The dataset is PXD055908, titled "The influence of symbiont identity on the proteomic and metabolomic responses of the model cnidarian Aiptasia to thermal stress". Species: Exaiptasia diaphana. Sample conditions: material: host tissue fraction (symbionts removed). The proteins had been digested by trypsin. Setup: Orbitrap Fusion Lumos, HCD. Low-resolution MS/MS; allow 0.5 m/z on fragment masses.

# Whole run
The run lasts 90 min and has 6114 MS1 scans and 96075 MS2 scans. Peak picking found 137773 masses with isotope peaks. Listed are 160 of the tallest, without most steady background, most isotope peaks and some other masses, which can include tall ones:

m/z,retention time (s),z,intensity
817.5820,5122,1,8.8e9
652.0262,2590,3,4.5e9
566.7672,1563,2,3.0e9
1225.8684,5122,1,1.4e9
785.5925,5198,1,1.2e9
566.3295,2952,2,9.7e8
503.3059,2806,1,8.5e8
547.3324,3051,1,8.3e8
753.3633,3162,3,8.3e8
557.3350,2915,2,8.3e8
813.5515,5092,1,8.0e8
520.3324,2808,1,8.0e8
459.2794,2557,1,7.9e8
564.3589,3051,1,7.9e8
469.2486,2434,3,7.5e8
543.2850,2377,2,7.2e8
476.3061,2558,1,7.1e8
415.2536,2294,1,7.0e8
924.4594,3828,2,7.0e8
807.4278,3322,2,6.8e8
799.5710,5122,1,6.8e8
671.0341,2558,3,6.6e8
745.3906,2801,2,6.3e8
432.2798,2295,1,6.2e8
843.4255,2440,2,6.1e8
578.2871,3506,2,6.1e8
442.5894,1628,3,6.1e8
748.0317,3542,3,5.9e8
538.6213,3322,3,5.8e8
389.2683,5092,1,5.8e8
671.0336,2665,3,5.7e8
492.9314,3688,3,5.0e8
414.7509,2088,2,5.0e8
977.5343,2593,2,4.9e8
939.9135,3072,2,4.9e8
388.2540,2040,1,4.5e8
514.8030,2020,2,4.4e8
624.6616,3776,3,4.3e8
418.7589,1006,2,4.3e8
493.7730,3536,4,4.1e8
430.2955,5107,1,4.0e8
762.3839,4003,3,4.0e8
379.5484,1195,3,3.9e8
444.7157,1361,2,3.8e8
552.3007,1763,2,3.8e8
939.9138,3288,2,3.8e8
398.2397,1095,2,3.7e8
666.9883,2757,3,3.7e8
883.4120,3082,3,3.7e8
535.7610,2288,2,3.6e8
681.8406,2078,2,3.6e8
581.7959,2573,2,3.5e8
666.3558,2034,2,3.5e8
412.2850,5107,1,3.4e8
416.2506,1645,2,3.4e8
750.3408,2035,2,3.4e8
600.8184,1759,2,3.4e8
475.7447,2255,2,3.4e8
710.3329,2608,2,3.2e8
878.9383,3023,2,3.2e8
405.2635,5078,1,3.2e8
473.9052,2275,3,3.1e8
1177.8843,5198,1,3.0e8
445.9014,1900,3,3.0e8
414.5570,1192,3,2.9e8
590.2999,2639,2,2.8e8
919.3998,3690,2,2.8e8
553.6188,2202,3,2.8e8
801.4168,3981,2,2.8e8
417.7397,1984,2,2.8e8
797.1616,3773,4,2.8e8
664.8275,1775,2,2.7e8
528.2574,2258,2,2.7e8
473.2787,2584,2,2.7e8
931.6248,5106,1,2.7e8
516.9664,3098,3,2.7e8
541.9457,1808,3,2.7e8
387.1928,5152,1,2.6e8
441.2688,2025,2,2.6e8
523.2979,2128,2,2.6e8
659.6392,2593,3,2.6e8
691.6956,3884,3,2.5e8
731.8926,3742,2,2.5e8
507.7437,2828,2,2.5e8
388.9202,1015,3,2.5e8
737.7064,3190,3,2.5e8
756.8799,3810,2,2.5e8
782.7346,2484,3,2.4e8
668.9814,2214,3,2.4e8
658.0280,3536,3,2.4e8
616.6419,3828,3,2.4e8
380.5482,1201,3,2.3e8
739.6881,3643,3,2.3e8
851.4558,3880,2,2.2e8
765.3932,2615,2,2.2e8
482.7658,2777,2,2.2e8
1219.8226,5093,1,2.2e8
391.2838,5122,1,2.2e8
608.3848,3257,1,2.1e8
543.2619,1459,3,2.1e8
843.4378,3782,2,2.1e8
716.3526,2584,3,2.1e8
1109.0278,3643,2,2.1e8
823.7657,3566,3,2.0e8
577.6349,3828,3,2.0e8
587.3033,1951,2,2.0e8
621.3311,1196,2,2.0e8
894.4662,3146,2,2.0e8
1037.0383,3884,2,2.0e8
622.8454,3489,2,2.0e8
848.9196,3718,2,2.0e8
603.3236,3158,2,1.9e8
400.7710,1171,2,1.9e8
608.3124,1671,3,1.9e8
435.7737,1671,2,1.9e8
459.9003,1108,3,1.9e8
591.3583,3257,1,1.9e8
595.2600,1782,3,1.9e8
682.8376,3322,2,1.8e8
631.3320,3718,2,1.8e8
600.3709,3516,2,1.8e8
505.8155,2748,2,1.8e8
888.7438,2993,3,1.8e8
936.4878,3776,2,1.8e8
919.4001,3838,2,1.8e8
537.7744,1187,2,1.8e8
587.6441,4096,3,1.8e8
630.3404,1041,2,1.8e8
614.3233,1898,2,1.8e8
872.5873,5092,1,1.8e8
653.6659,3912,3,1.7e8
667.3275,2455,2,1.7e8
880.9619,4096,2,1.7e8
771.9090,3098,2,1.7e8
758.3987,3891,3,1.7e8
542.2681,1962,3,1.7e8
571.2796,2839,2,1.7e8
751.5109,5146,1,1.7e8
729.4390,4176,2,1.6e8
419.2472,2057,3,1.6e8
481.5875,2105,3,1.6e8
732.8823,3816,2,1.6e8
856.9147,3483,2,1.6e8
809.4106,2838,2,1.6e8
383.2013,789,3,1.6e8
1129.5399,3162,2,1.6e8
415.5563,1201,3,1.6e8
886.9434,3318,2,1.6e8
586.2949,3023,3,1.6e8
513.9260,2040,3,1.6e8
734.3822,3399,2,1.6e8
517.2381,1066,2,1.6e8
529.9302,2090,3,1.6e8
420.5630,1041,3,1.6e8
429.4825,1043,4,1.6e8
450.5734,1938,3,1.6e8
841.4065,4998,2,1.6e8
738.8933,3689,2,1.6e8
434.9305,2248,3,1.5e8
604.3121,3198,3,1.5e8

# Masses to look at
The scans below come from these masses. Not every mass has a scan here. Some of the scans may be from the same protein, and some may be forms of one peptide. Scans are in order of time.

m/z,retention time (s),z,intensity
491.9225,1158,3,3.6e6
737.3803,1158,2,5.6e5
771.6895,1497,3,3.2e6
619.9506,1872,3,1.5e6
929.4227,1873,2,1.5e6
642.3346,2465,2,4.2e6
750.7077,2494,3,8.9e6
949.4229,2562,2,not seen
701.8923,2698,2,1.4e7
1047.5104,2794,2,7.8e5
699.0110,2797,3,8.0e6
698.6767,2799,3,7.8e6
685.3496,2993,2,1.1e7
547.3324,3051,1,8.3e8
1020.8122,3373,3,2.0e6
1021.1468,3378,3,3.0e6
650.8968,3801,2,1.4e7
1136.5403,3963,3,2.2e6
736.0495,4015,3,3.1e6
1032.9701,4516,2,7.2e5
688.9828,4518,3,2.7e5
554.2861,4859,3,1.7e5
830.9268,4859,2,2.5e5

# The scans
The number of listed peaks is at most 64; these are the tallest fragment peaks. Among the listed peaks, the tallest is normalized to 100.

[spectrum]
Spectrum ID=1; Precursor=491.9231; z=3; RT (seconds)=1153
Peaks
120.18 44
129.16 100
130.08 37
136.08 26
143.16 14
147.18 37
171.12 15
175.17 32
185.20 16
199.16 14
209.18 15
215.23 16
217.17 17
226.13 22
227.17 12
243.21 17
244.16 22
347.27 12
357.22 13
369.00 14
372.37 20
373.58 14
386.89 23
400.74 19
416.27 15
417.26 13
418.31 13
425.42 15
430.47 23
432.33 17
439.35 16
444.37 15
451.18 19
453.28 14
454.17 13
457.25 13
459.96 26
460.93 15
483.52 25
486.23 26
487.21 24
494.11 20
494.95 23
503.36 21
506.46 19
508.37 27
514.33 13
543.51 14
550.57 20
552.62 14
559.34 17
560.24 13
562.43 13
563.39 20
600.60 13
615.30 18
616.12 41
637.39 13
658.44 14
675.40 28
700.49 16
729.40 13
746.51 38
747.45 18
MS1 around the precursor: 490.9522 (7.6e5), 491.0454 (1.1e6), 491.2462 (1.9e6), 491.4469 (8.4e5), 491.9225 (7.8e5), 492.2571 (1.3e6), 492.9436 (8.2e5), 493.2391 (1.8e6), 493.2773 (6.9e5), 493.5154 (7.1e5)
Fragment ions: 175.17 y1+, 226.13 b2-H2O+, 244.16 b2+, 357.22 b3+, 430.47 y7++, 432.33 y3+, 457.25 b8++, 494.95 y8++, 559.34 y9++, 615.30 b5+, 616.12 y10++, 675.40 y5+, 746.51 y6+, 747.45 y6+ iso1
Putative peptide: DKLEEIANEKER - secure
Protein: Uncharacterized protein (A0A913XD70)

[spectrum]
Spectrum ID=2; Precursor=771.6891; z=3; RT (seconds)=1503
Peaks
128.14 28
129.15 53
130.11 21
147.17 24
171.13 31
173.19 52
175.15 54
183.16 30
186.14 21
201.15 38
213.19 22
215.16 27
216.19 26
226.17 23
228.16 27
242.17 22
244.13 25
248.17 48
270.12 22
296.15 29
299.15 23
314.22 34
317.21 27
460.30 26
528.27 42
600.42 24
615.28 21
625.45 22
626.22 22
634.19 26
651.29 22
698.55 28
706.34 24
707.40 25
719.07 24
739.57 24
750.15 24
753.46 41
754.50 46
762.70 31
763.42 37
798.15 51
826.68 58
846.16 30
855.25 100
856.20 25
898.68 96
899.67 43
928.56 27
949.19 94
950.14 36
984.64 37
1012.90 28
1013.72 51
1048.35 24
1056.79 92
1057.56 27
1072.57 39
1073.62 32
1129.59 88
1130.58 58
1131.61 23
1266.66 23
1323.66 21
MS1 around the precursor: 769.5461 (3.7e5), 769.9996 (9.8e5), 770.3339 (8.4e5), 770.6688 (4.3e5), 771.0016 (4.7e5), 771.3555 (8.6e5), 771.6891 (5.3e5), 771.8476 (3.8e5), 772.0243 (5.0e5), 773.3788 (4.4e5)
Fragment ions: 173.19 a2+, 175.15 y1+, 183.16 b2-H2O+, 201.15 b2+, 270.12 b3-H2O+, 651.29 y5+, 750.15 b19++, 798.15 y16++, 826.68 y17++, 846.16 y18-H2O++, 855.25 y18++, 898.68 y19++, 928.56 y8+, 949.19 y20++, 984.64 y21++, 1012.90 y22++, 1056.79 y23++, 1072.57 y10+, 1073.62 y10+ iso1, 1129.59 y11+, 1130.58 y11+ iso1, 1266.66 y12+, 1323.66 y13+
Putative peptide: VTSGATSGGPSSGHGGSGGYFVTER at M+1 - secure
Protein: Uncharacterized protein (A0A913XTL9)

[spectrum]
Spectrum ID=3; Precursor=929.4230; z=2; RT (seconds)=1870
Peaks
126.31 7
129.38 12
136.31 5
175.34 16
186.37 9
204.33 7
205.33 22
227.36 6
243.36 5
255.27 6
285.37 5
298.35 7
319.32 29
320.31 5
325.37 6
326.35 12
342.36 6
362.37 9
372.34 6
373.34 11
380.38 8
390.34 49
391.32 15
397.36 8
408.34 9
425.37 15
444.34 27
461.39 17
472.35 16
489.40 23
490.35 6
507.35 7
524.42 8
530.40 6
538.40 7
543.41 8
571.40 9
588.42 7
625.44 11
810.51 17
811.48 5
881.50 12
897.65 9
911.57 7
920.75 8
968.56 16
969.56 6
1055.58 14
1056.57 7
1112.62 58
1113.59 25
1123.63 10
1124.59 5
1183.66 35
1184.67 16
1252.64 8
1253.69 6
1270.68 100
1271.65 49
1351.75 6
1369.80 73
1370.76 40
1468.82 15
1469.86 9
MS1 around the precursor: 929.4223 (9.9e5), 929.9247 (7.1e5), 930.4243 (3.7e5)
Fragment ions: 175.34 y1+, 205.33 b2+, 319.32 b3+, 372.34 b4-H2O+, 373.34 y3-H2O+ or b4-NH3+, 390.34 b4+, 391.32 y3+, 461.39 a5+, 472.35 b5-NH3+, 489.40 b5+, 490.35 b5+ iso1, 538.40 y4+, 571.40 b6-NH3+, 588.42 b6+, 625.44 y5+, 810.51 y7+, 811.48 y7+ iso1, 881.50 y8+, 920.75 precursor-H2O++, 968.56 y9+, 969.56 y9+ iso1, 1055.58 y10+, 1056.57 y10+ iso1, 1112.62 y11+, 1113.59 y11+ iso1, 1183.66 y12+, 1184.67 y12+ iso1, 1252.64 y13-H2O+, 1270.68 y13+, 1271.65 y13+ iso1, 1351.75 y14-H2O+, 1369.80 y14+, 1370.76 y14+ iso1, 1468.82 y15+, 1469.86 y15+ iso1
Putative peptide: M(+15.99)GNAVVSAGSSAGQSFSER - secure
Protein: Uncharacterized protein (A0A913XD70)

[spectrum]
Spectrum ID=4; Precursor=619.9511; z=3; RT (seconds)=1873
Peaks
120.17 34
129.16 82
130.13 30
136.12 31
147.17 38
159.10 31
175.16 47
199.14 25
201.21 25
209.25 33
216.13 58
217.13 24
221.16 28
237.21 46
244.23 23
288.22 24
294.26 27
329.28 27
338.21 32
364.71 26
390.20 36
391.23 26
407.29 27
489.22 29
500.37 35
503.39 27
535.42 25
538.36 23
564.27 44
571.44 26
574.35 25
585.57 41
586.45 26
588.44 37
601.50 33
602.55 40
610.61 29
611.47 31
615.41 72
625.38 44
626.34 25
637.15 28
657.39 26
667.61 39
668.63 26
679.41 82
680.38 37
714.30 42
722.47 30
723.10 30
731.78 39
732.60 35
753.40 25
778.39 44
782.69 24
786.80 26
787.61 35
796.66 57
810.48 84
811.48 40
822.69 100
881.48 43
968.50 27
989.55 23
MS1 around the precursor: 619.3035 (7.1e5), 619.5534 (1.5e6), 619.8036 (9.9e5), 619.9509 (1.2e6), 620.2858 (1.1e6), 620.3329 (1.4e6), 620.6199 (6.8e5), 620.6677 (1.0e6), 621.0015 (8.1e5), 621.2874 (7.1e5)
The same neutral mass as scan 3, at another charge and at about the same time. Shared peaks include that scan's b6+, y1+, y3+, y4+, y5+, y7+, y8+ and y9+.
Fragment ions: 120.17 immonium F, 175.16 y1+, 390.20 b4+, 391.23 y3+, 489.22 b5+ or b11++, 538.36 y4+, 588.44 b6+, 625.38 y5+, 657.39 b7-H2O+, 753.40 y6+, 810.48 y7+, 811.48 y7+ iso1, 881.48 y8+, 968.50 y9+
Putative peptide: M(+15.99)GNAVVSAGSSAGQSFSER - secure
Protein: Uncharacterized protein (A0A913XD70)

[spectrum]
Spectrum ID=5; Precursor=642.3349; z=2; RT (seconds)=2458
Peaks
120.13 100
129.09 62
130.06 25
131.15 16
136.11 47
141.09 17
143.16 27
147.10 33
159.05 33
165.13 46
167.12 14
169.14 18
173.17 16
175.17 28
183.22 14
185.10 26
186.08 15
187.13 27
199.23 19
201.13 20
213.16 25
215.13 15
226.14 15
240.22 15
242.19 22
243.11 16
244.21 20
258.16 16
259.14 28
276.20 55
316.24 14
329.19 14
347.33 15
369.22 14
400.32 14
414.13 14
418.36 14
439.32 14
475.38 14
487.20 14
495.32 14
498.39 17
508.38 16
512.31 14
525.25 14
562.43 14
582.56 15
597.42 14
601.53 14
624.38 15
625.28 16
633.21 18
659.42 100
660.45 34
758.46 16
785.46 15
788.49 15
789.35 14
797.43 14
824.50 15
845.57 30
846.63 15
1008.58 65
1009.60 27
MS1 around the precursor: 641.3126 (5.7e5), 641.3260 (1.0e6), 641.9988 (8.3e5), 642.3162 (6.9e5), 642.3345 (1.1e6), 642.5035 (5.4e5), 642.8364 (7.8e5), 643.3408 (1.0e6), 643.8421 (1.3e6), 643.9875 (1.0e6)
Fragment ions: 129.09 y1-H2O+, 136.11 immonium Y, 147.10 y1+, 242.19 y2-H2O+, 258.16 b2-H2O+, 259.14 b2-NH3+, 276.20 b2+, 347.33 y3+, 400.32 y4-H2O+, 418.36 y4+, 439.32 b3+, 475.38 y5+, 562.43 y6+, 597.42 a5+, 625.28 b5+, 659.42 y7+, 660.45 y7+ iso1, 758.46 y8+, 845.57 y9+, 846.63 y9+ iso1, 1008.58 y10+, 1009.60 y10+ iso1
Putative peptide: FQYSVPSGASLK - secure
Protein: Uncharacterized protein (A0A913XTL9)

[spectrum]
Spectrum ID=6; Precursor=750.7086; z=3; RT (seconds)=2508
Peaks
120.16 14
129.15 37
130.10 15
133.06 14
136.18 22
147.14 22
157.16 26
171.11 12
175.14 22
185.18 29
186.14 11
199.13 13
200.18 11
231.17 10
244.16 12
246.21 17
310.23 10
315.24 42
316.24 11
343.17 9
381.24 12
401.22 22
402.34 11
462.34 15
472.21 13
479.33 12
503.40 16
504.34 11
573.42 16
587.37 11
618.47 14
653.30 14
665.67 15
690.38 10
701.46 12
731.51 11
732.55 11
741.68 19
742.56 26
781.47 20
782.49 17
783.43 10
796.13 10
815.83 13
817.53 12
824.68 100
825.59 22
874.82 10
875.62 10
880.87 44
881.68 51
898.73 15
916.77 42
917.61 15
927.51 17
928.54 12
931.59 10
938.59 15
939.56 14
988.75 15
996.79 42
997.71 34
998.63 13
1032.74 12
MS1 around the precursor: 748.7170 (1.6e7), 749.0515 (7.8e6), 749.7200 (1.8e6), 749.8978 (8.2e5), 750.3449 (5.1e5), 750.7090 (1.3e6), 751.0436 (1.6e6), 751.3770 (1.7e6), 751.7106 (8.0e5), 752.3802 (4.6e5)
Fragment ions: 136.18 immonium Y, 157.16 y1-H2O+, 175.14 y1+, 231.17 a2+, 401.22 b3-H2O+, 472.21 b4-H2O+, 503.40 y4+, 618.47 y5+, 653.30 y11++, 731.51 y12++, 781.47 y6+, 796.13 y13++, 824.68 y14++, 874.82 b15++, 880.87 y15++ or y7+, 916.77 y16++, 927.51 b8-H2O+, 928.54 b8-H2O+ iso1, 996.79 y17++
Putative peptide: EEC(+57.02)ALGERPLSQVYDTVKR - secure
Protein: Uncharacterized protein (A0A913XD70)

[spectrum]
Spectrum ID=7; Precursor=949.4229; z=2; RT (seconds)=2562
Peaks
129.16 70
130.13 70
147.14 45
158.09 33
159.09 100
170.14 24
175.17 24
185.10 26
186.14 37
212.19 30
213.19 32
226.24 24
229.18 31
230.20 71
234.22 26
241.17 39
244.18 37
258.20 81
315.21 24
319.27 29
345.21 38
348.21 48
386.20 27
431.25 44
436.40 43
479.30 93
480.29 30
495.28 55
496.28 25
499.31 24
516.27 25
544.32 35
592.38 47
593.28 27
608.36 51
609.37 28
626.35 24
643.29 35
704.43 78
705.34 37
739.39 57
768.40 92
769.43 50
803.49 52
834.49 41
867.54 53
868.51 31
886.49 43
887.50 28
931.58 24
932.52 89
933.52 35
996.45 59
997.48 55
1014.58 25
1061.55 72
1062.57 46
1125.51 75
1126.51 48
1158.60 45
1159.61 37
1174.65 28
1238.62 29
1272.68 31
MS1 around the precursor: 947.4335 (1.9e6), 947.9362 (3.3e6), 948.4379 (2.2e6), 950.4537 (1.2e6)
Fragment ions: 129.16 y1-H2O+, 147.14 y1+, 230.20 a2+, 234.22 y2+, 258.20 b2+, 345.21 b3+, 348.21 y3+, 495.28 y4+, 608.36 y5+, 643.29 b6-NH3+, 768.40 y6+, 769.43 y6+ iso1, 867.54 y7+, 868.51 y7+ iso1, 996.45 y8+, 1125.51 y9+, 1126.51 y9+ iso1, 1238.62 y10+
Putative peptide: WASSNNLEEVC(+57.02)LM(+15.99)NSK - secure
Protein: Uncharacterized protein (A0A913XD70)

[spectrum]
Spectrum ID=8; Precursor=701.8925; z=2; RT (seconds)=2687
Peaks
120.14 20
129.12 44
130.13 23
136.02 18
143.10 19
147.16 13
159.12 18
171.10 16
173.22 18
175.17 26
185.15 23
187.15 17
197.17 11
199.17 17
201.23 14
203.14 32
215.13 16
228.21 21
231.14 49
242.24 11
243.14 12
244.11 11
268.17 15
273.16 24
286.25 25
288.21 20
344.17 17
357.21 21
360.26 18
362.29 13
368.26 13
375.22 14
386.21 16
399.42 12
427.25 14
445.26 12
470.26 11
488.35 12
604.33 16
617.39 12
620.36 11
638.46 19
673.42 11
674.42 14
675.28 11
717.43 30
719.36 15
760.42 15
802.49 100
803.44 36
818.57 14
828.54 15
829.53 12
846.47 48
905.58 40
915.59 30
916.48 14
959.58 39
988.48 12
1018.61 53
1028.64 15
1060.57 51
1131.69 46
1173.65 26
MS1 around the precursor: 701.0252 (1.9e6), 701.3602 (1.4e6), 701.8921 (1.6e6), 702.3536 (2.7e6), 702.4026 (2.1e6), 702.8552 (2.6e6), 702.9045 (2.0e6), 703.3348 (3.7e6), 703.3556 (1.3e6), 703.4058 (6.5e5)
Fragment ions: 129.12 y1-H2O+, 147.16 y1+, 175.17 a2+, 185.15 b2-H2O+, 203.14 b2+, 231.14 y2-NH3+, 286.25 b3-H2O+, 344.17 y3-H2O+ or y6-H2O++, 357.21 b4-H2O+, 362.29 y3+, 375.22 b4+, 470.26 b5-H2O+, 488.35 b5+, 604.33 y5+, 802.49 y7+, 803.44 y7+ iso1, 915.59 y8+, 916.48 y8+ iso1, 1028.64 y9+
Putative peptide: TTTALLPTLENTK - secure
Protein: Uncharacterized protein (A0A913XD70)

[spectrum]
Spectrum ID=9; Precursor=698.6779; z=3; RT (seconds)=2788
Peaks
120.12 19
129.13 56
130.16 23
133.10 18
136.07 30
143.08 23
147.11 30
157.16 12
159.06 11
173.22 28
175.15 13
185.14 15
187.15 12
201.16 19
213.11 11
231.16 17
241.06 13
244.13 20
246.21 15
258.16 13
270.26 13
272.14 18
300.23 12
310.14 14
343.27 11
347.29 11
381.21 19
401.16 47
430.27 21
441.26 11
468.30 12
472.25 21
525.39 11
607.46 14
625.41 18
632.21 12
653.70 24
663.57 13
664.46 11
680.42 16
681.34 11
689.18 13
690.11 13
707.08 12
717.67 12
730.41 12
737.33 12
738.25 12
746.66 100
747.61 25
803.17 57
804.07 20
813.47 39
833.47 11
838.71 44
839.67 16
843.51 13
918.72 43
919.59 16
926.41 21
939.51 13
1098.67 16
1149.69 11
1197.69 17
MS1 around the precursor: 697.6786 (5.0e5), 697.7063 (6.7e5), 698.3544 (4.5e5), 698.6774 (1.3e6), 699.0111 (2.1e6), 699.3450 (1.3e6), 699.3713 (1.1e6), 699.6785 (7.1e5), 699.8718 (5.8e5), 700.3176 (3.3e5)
Against scan 6, the neutral mass is about 156.09 Da lighter. Moved by the same mass, divided by the ion's charge: scan 6's y4+ to 347.29 (y3+ here), y6+ to 625.41 (y5+ here), y12++ to 653.70 (y11++ here), y14++ to 746.66 (y13++ here), y16++ to 838.71 (y15++ here).
Fragment ions: 129.13 y1-H2O+, 136.07 immonium Y, 147.11 y1+, 231.16 a2+, 241.06 b2-H2O+, 246.21 y2+, 347.29 y3+, 401.16 b3-H2O+, 625.41 y5+, 653.70 y11++, 746.66 y13++, 803.17 y14++, 838.71 y15++, 918.72 y16++, 939.51 y8+, 1149.69 y10+
Putative peptide: EEC(+57.02)ALGERPLSQVYDTVK - secure
Protein: Uncharacterized protein (A0A913XD70)

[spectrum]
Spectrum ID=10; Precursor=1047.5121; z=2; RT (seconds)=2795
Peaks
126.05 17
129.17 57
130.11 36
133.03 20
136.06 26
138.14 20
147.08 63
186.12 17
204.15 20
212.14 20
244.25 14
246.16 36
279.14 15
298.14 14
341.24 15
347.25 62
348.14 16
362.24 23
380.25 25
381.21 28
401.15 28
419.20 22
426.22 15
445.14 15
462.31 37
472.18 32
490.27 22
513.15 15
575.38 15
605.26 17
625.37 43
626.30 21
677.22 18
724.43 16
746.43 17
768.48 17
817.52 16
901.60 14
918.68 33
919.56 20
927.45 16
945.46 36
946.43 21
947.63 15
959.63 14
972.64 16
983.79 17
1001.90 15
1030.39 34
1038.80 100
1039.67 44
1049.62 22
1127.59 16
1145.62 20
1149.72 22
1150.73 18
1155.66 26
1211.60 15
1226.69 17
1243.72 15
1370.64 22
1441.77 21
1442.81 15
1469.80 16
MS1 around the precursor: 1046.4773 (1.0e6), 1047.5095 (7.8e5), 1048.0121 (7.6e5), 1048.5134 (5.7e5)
Same neutral mass as scan 9, in a different charge state and at about the same time. Shared peaks include scan 9's y1+, y2+, y3+, y5+, y10+, y13++ and y16++.
Fragment ions: 129.17 y1-H2O+, 136.06 immonium Y, 147.08 y1+, 246.16 y2+, 347.25 y3+, 401.15 b3-H2O+, 419.20 b3+, 462.31 y4+, 472.18 b4-H2O+, 490.27 b4+, 575.38 y10++ or a5+, 625.37 y5+, 626.30 y5+ iso1, 724.43 y6+, 746.43 y13++, 918.68 y16++, 927.45 b8-H2O+, 945.46 b8+, 946.43 b8+ iso1, 1038.80 precursor-H2O++, 1127.59 a10+, 1149.72 y10+, 1150.73 y10+ iso1, 1155.66 b10+, 1370.64 b12+, 1441.77 a13+, 1469.80 b13+
Putative peptide: EEC(+57.02)ALGERPLSQVYDTVK - secure
Protein: Uncharacterized protein (A0A913XD70)

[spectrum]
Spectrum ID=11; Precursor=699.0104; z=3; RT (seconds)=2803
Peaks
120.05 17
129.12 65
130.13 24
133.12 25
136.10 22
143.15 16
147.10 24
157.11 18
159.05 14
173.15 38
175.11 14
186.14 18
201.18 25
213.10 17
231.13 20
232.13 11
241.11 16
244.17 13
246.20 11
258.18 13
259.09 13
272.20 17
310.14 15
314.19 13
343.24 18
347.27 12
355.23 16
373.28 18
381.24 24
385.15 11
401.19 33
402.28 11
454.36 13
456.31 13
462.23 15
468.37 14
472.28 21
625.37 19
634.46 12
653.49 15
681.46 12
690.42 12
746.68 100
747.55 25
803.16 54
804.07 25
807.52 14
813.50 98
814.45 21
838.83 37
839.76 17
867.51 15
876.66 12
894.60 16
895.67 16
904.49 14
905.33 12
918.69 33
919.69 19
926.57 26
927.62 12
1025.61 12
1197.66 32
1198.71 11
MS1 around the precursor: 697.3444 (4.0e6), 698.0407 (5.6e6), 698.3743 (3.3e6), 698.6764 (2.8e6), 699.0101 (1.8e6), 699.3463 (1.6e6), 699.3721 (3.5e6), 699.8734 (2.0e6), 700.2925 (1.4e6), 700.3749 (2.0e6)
Fragment ions: 129.12 y1-H2O+, 136.10 immonium Y, 147.10 y1+, 231.13 a2+, 241.11 b2-H2O+, 246.20 y2+, 347.27 y3+, 401.19 b3-H2O+, 402.28 b3-H2O+ iso1, 462.23 y4+, 625.37 y5+, 653.49 y11++, 746.68 y13++, 803.16 y14++, 838.83 y15++, 918.69 y16++
Putative peptide: EEC(+57.02)ALGERPLSQVYDTVK at M+1 - secure
Protein: Uncharacterized protein (A0A913XD70)

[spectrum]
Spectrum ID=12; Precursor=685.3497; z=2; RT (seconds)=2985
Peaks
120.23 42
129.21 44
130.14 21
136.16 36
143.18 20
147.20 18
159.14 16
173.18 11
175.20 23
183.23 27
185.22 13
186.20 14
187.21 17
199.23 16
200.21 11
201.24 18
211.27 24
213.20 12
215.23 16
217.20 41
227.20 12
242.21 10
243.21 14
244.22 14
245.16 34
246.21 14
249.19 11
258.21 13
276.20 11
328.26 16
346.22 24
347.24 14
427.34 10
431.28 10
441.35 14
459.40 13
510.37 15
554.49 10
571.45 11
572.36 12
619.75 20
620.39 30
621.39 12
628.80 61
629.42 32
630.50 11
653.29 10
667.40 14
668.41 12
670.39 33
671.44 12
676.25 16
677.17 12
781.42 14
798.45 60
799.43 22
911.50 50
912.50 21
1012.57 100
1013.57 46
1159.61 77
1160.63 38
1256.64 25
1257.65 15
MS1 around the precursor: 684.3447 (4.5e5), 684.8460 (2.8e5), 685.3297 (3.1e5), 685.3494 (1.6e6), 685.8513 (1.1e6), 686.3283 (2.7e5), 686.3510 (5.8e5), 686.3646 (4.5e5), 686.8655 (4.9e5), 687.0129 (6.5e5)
Fragment ions: 120.23 immonium F, 136.16 immonium Y, 175.20 y1+, 183.23 a2+, 211.27 b2+, 246.21 y2+, 347.24 y3+, 431.28 a4+, 441.35 b4-H2O+, 459.40 b4+, 510.37 y4+, 554.49 b5-H2O+, 572.36 b5+, 628.80 y10++, 670.39 y5+, 671.44 y5+ iso1, 781.42 y6-NH3+, 798.45 y6+, 799.43 y6+ iso1, 911.50 y7+, 912.50 y7+ iso1, 1012.57 y8+, 1013.57 y8+ iso1, 1159.61 y9+, 1160.63 y9+ iso1, 1256.64 y10+, 1257.65 y10+ iso1
Putative peptide: IPFTLQC(+57.02)YTAR - secure
Protein: Uncharacterized protein (A0A913XD70)

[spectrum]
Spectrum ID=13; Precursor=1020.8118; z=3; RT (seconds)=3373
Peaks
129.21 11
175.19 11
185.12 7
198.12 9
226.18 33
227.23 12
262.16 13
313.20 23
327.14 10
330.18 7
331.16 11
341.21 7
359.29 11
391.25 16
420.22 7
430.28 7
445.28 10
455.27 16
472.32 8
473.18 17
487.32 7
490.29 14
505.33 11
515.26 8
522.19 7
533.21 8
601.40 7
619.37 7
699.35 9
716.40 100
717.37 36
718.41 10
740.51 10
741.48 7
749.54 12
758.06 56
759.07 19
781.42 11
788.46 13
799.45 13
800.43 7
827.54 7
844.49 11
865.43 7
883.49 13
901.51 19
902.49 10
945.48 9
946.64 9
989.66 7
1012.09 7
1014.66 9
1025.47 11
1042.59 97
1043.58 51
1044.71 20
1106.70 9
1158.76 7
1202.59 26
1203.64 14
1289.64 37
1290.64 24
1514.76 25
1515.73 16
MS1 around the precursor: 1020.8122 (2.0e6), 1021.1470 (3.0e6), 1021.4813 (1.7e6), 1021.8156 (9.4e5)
Fragment ions: 175.19 y1+, 185.12 b2-H2O+, 262.16 y2+, 313.20 b3-H2O+, 331.16 b3+, 391.25 y3+, 430.28 b4+, 472.32 y4-H2O+, 490.29 y4+, 601.40 y5-H2O+, 619.37 y5+, 699.35 y6-NH3+, 716.40 y6+, 758.06 y13++, 788.46 b7+, 827.54 y7-NH3+, 844.49 y7+, 883.49 b8-H2O+, 901.51 b8+, 902.49 b8+ iso1, 945.48 y8+, 1014.66 b9+, 1025.47 y9-NH3+, 1042.59 y9+, 1043.58 y9+ iso1, 1202.59 y10+, 1203.64 y10+ iso1, 1289.64 y11+, 1290.64 y11+ iso1, 1514.76 y13+, 1515.73 y13+ iso1
Putative peptide: TTQVTEQLLSC(+57.02)DGLPQSC(+57.02)PTQPEVESR - secure
Protein: Uncharacterized protein (A0A913WZG6)

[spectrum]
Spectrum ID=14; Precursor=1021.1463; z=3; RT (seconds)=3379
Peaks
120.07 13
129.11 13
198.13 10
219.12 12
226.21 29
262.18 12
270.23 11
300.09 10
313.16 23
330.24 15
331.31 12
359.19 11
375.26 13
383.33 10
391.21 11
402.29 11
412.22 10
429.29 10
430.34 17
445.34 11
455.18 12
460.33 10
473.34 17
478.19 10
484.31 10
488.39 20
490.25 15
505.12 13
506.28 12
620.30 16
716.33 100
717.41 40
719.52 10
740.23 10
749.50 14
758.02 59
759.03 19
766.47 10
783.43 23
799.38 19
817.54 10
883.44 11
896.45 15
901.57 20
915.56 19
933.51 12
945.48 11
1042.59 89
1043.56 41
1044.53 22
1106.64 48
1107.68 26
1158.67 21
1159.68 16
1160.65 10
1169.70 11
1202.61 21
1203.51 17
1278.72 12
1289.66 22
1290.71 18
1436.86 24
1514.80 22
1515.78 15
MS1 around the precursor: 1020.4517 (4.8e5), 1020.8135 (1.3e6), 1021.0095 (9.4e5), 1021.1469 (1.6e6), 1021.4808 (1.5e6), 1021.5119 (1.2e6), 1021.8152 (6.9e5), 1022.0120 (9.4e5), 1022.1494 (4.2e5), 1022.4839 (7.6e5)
Fragment ions: 262.18 y2+, 313.16 b3-H2O+, 391.21 y3+, 402.29 a4+, 412.22 b4-H2O+, 430.34 b4+, 473.34 y4-NH3+ or y8++, 490.25 y4+, 716.33 y6+, 758.02 y13++, 883.44 b8-H2O+, 901.57 b8+, 945.48 y8+, 1042.59 y9+, 1043.56 y9+ iso1, 1202.61 y10+, 1203.51 y10+ iso1, 1289.66 y11+, 1290.71 y11+ iso1, 1514.80 y13+, 1515.78 y13+ iso1
Putative peptide: TTQVTEQLLSC(+57.02)DGLPQSC(+57.02)PTQPEVESR at M+1 - probable
Protein: Uncharacterized protein (A0A913WZG6)

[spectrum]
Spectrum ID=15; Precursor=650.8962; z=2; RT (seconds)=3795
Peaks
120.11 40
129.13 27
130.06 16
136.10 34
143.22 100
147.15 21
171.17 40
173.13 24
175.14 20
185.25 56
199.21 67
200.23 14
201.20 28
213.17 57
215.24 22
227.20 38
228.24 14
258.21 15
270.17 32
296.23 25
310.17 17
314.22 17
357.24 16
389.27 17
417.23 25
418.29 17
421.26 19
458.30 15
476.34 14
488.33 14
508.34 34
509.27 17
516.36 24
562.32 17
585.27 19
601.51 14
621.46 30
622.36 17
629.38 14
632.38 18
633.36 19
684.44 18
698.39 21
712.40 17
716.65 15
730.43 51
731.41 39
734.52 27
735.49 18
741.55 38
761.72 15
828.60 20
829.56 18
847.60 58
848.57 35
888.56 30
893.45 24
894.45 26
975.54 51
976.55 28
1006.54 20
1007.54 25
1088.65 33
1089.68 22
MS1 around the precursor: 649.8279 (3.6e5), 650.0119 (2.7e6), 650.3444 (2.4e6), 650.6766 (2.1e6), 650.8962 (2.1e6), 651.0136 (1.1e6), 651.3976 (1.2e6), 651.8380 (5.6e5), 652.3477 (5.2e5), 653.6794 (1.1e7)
Fragment ions: 120.11 immonium F, 129.13 y1-H2O+, 147.15 y1+, 185.25 a2+, 213.17 b2+, 458.30 y4+, 488.33 y9++, 601.51 y11++, 684.44 y6+, 741.55 y7+, 888.56 y8+, 975.54 y9+, 976.55 y9+ iso1, 1088.65 y10+, 1089.68 y10+ iso1
Putative peptide: VLLSFGPEVLVK - secure
Protein: Uncharacterized protein (A0A913XD70)

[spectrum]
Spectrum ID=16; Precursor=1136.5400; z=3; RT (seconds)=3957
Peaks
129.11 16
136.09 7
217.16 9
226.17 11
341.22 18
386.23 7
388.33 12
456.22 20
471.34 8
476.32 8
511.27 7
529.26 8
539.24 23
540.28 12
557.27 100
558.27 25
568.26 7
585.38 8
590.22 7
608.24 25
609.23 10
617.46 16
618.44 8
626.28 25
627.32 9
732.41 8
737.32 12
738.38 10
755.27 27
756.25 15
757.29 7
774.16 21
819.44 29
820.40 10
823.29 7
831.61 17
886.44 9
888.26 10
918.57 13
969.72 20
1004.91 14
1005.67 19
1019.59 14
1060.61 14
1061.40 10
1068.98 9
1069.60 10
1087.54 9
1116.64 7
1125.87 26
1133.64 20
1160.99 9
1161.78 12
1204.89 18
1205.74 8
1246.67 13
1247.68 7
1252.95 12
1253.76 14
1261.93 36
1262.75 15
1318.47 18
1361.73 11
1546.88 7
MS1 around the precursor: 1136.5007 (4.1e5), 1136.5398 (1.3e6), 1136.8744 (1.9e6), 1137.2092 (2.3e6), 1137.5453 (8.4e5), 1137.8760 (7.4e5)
Fragment ions: 129.11 y1-H2O+, 136.09 immonium Y, 226.17 b2+, 341.22 b3+, 388.33 y3+, 456.22 b4+, 529.26 a5+, 539.24 b5-H2O+, 557.27 b5+, 558.27 b5+ iso1, 617.46 y5+, 618.44 y5+ iso1, 626.28 b6-H2O+, 627.32 b6-H2O+ iso1, 732.41 y6+, 755.27 b7-H2O+, 756.25 b7-H2O+ iso1, 774.16 y14++, 819.44 y7+, 820.40 y7+ iso1, 831.61 y15++, 886.44 b8+, 888.26 y16++, 918.57 y8+, 969.72 y17++, 1004.91 y18++, 1019.59 y9+, 1068.98 y19++, 1087.54 b10+, 1125.87 y20++, 1133.64 y10+, 1160.99 y21++, 1204.89 y22++, 1246.67 y11+, 1247.68 y11+ iso1, 1261.93 y23++, 1318.47 y24++, 1361.73 y12+, 1546.88 y14+
Putative peptide: (-17.03)-QNDDTSEINSALQAYIDGKDINTVSDNDKLK - secure
Protein: Uncharacterized protein (A0A913XD70)

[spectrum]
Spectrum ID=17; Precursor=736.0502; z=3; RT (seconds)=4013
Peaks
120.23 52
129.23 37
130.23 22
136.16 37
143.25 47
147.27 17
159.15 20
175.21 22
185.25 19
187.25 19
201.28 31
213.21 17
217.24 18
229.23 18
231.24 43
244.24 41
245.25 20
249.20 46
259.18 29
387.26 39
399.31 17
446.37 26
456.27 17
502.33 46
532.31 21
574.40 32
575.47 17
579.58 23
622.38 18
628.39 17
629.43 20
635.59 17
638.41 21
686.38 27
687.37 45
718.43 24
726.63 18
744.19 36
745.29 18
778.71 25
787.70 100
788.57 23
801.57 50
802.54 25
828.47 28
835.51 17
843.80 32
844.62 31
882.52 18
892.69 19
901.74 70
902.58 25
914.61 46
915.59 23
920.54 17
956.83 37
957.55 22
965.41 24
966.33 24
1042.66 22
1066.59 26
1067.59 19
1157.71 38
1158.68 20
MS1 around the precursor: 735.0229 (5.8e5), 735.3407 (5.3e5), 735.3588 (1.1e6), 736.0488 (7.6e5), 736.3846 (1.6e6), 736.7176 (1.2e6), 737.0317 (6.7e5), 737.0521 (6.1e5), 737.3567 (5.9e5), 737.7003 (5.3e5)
Fragment ions: 120.23 immonium F, 175.21 y1+, 244.24 y2-H2O+, 249.20 a2+, 259.18 b2-H2O+, 446.37 y4+, 574.40 y5+, 579.58 y10++, 686.38 y12++, 687.37 y6+, 744.19 y13++, 787.70 y14++, 801.57 y7+, 802.54 y7+ iso1, 843.80 y15++, 892.69 y16-H2O++, 901.74 y16++, 914.61 y8+, 915.59 y8+ iso1, 1042.66 y9+, 1157.71 y10+, 1158.68 y10+ iso1
Putative peptide: EFQDLSDTIDKLNLQALSR - secure
Protein: Uncharacterized protein (A0A913XD70)

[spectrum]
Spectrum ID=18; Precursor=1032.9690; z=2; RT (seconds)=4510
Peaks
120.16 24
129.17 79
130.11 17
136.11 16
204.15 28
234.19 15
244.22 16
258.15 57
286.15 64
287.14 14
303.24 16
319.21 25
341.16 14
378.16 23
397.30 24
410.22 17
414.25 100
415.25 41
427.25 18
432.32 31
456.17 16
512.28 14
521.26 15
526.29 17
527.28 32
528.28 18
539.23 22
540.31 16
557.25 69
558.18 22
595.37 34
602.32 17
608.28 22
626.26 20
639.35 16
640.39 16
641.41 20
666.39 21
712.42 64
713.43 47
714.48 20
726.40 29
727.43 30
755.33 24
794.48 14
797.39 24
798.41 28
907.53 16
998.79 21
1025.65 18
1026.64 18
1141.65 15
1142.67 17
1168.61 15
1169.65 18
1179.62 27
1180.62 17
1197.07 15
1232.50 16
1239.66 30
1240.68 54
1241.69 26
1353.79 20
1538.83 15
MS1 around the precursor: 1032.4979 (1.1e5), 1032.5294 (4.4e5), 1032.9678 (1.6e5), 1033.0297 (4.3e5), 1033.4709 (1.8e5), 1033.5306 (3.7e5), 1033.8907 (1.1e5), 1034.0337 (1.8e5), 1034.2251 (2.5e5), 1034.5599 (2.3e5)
Against scan 16, this peptide measures about 1342.67 Da lighter. The peaks in common include scan 16's b3+, b4+ and b5+. Shifted by that mass: scan 16's y14+ to 204.15 (y2+ here).
Fragment ions: 129.17 y1-H2O+, 136.11 immonium Y, 204.15 y2+, 319.21 y3+, 341.16 b3+, 414.25 y4-H2O+, 432.32 y4+, 456.17 b4+, 539.23 b5-H2O+, 557.25 b5+, 558.18 b5+ iso1, 595.37 y5+, 626.26 b6-H2O+, 666.39 y6+, 755.33 b7-H2O+, 794.48 y7+, 907.53 y8+, 1179.62 y11+, 1180.62 y11+ iso1
Putative peptide: (-17.03)-QNDDTSEINSALQAYIDGK - secure
Protein: Uncharacterized protein (A0A913XD70)

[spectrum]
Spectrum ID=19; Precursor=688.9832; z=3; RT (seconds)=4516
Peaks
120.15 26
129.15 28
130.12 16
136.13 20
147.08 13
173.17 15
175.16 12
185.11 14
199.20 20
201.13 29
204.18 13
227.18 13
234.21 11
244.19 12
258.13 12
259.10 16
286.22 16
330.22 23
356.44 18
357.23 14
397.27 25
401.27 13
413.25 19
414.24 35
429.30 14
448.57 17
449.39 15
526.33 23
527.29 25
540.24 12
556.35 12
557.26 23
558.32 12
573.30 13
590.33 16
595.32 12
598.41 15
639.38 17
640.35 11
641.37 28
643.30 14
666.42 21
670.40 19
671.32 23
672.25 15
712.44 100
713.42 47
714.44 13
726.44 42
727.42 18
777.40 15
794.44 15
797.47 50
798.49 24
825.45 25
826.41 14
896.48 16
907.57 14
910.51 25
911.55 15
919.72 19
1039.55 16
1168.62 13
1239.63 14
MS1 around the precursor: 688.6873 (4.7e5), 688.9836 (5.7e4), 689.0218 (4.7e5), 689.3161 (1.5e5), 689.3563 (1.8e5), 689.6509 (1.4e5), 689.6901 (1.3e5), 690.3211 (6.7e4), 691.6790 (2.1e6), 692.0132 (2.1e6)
The same neutral mass as scan 18, in a different charge state and at about the same time. Shared peaks include scan 18's b5+, y2+, y5+, y6+, y7+ and y8+.
Fragment ions: 129.15 y1-H2O+, 136.13 immonium Y, 147.08 y1+, 204.18 y2+, 414.24 y4-H2O+, 540.24 b5-NH3+, 557.26 b5+, 558.32 b5+ iso1, 590.33 y11++, 595.32 y5+, 666.42 y6+, 777.40 y7-NH3+, 794.44 y7+, 907.57 y8+
Putative peptide: (-17.03)-QNDDTSEINSALQAYIDGK - probable
Protein: Uncharacterized protein (A0A913XD70)

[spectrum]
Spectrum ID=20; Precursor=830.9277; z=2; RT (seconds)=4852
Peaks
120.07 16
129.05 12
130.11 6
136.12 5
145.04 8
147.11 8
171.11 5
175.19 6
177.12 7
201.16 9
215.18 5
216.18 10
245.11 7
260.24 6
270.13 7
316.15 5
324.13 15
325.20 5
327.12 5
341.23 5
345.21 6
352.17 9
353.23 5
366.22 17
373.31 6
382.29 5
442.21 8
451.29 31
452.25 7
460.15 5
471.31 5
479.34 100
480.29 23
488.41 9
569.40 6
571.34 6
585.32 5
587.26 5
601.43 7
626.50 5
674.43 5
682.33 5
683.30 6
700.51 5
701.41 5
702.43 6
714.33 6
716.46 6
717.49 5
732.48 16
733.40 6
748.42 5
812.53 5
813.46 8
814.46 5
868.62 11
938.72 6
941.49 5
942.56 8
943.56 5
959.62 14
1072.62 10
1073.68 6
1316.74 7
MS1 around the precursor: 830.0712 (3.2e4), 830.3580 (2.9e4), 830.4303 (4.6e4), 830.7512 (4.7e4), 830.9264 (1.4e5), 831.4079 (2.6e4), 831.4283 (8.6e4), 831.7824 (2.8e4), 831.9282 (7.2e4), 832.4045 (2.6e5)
Fragment ions: 129.05 y1-H2O+, 145.04 b2+, 147.11 y1+, 216.18 b3+, 260.24 y2+, 327.12 b4-H2O+, 345.21 b4+, 373.31 y3+, 442.21 b5-H2O+, 460.15 b5+, 488.41 y4+, 571.34 b6-H2O+, 601.43 y5+, 674.43 a7+, 702.43 b7+, 732.48 y6+, 733.40 y6+ iso1, 941.49 y8-H2O+, 942.56 y8-NH3+, 943.56 y8-NH3+ iso1, 959.62 y8+, 1072.62 y9+, 1073.68 y9+ iso1, 1316.74 y11+
Putative peptide: SGAEDEIQVMIDILK - secure
Protein: Uncharacterized protein (A0A913XD70)

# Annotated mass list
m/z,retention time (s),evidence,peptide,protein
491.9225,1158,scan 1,DKLEEIANEKER,Uncharacterized protein (A0A913XD70)
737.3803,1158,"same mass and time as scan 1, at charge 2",DKLEEIANEKER,Uncharacterized protein (A0A913XD70)
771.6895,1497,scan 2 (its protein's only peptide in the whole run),VTSGATSGGPSSGHGGSGGYFVTER at M+1,Uncharacterized protein (A0A913XTL9) (rests on one peptide)
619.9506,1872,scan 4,M(+15.99)GNAVVSAGSSAGQSFSER,Uncharacterized protein (A0A913XD70)
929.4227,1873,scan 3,M(+15.99)GNAVVSAGSSAGQSFSER,Uncharacterized protein (A0A913XD70)
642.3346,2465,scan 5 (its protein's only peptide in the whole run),FQYSVPSGASLK,Uncharacterized protein (A0A913XTL9) (rests on one peptide)
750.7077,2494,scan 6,EEC(+57.02)ALGERPLSQVYDTVKR,Uncharacterized protein (A0A913XD70)
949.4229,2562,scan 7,WASSNNLEEVC(+57.02)LM(+15.99)NSK,Uncharacterized protein (A0A913XD70)
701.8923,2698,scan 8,TTTALLPTLENTK,Uncharacterized protein (A0A913XD70)
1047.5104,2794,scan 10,EEC(+57.02)ALGERPLSQVYDTVK,Uncharacterized protein (A0A913XD70)
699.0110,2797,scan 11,EEC(+57.02)ALGERPLSQVYDTVK at M+1,Uncharacterized protein (A0A913XD70)
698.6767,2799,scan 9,EEC(+57.02)ALGERPLSQVYDTVK,Uncharacterized protein (A0A913XD70)
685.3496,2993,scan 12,IPFTLQC(+57.02)YTAR,Uncharacterized protein (A0A913XD70)
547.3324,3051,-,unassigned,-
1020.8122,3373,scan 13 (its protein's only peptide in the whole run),TTQVTEQLLSC(+57.02)DGLPQSC(+57.02)PTQPEVESR,Uncharacterized protein (A0A913WZG6) (rests on one peptide)
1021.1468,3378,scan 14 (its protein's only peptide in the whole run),TTQVTEQLLSC(+57.02)DGLPQSC(+57.02)PTQPEVESR at M+1,Uncharacterized protein (A0A913WZG6) (rests on one peptide)
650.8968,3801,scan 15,VLLSFGPEVLVK,Uncharacterized protein (A0A913XD70)
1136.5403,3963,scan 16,(-17.03)-QNDDTSEINSALQAYIDGKDINTVSDNDKLK,Uncharacterized protein (A0A913XD70)
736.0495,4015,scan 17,EFQDLSDTIDKLNLQALSR,Uncharacterized protein (A0A913XD70)
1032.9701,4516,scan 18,(-17.03)-QNDDTSEINSALQAYIDGK,Uncharacterized protein (A0A913XD70)
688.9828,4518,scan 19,(-17.03)-QNDDTSEINSALQAYIDGK,Uncharacterized protein (A0A913XD70)
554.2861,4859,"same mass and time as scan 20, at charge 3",SGAEDEIQVMIDILK,Uncharacterized protein (A0A913XD70)
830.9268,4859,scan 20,SGAEDEIQVMIDILK,Uncharacterized protein (A0A913XD70)

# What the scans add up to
- Scans 1, 3, 4, 6, 7, 8, 9, 10, 11, 12, 15, 16, 17, 18, 19 and 20: 12 peptides of Uncharacterized protein (A0A913XD70). These scans cover residues 145-163, 179-202, 279-297, 430-460, 475-485, 494-512, 527-539, 545-560 and 587-601 of its 660 residues.
- Scans 2 and 5: 2 peptides of Uncharacterized protein (A0A913XTL9). These scans cover residues 153-177 and 205-216 of its 280 residues.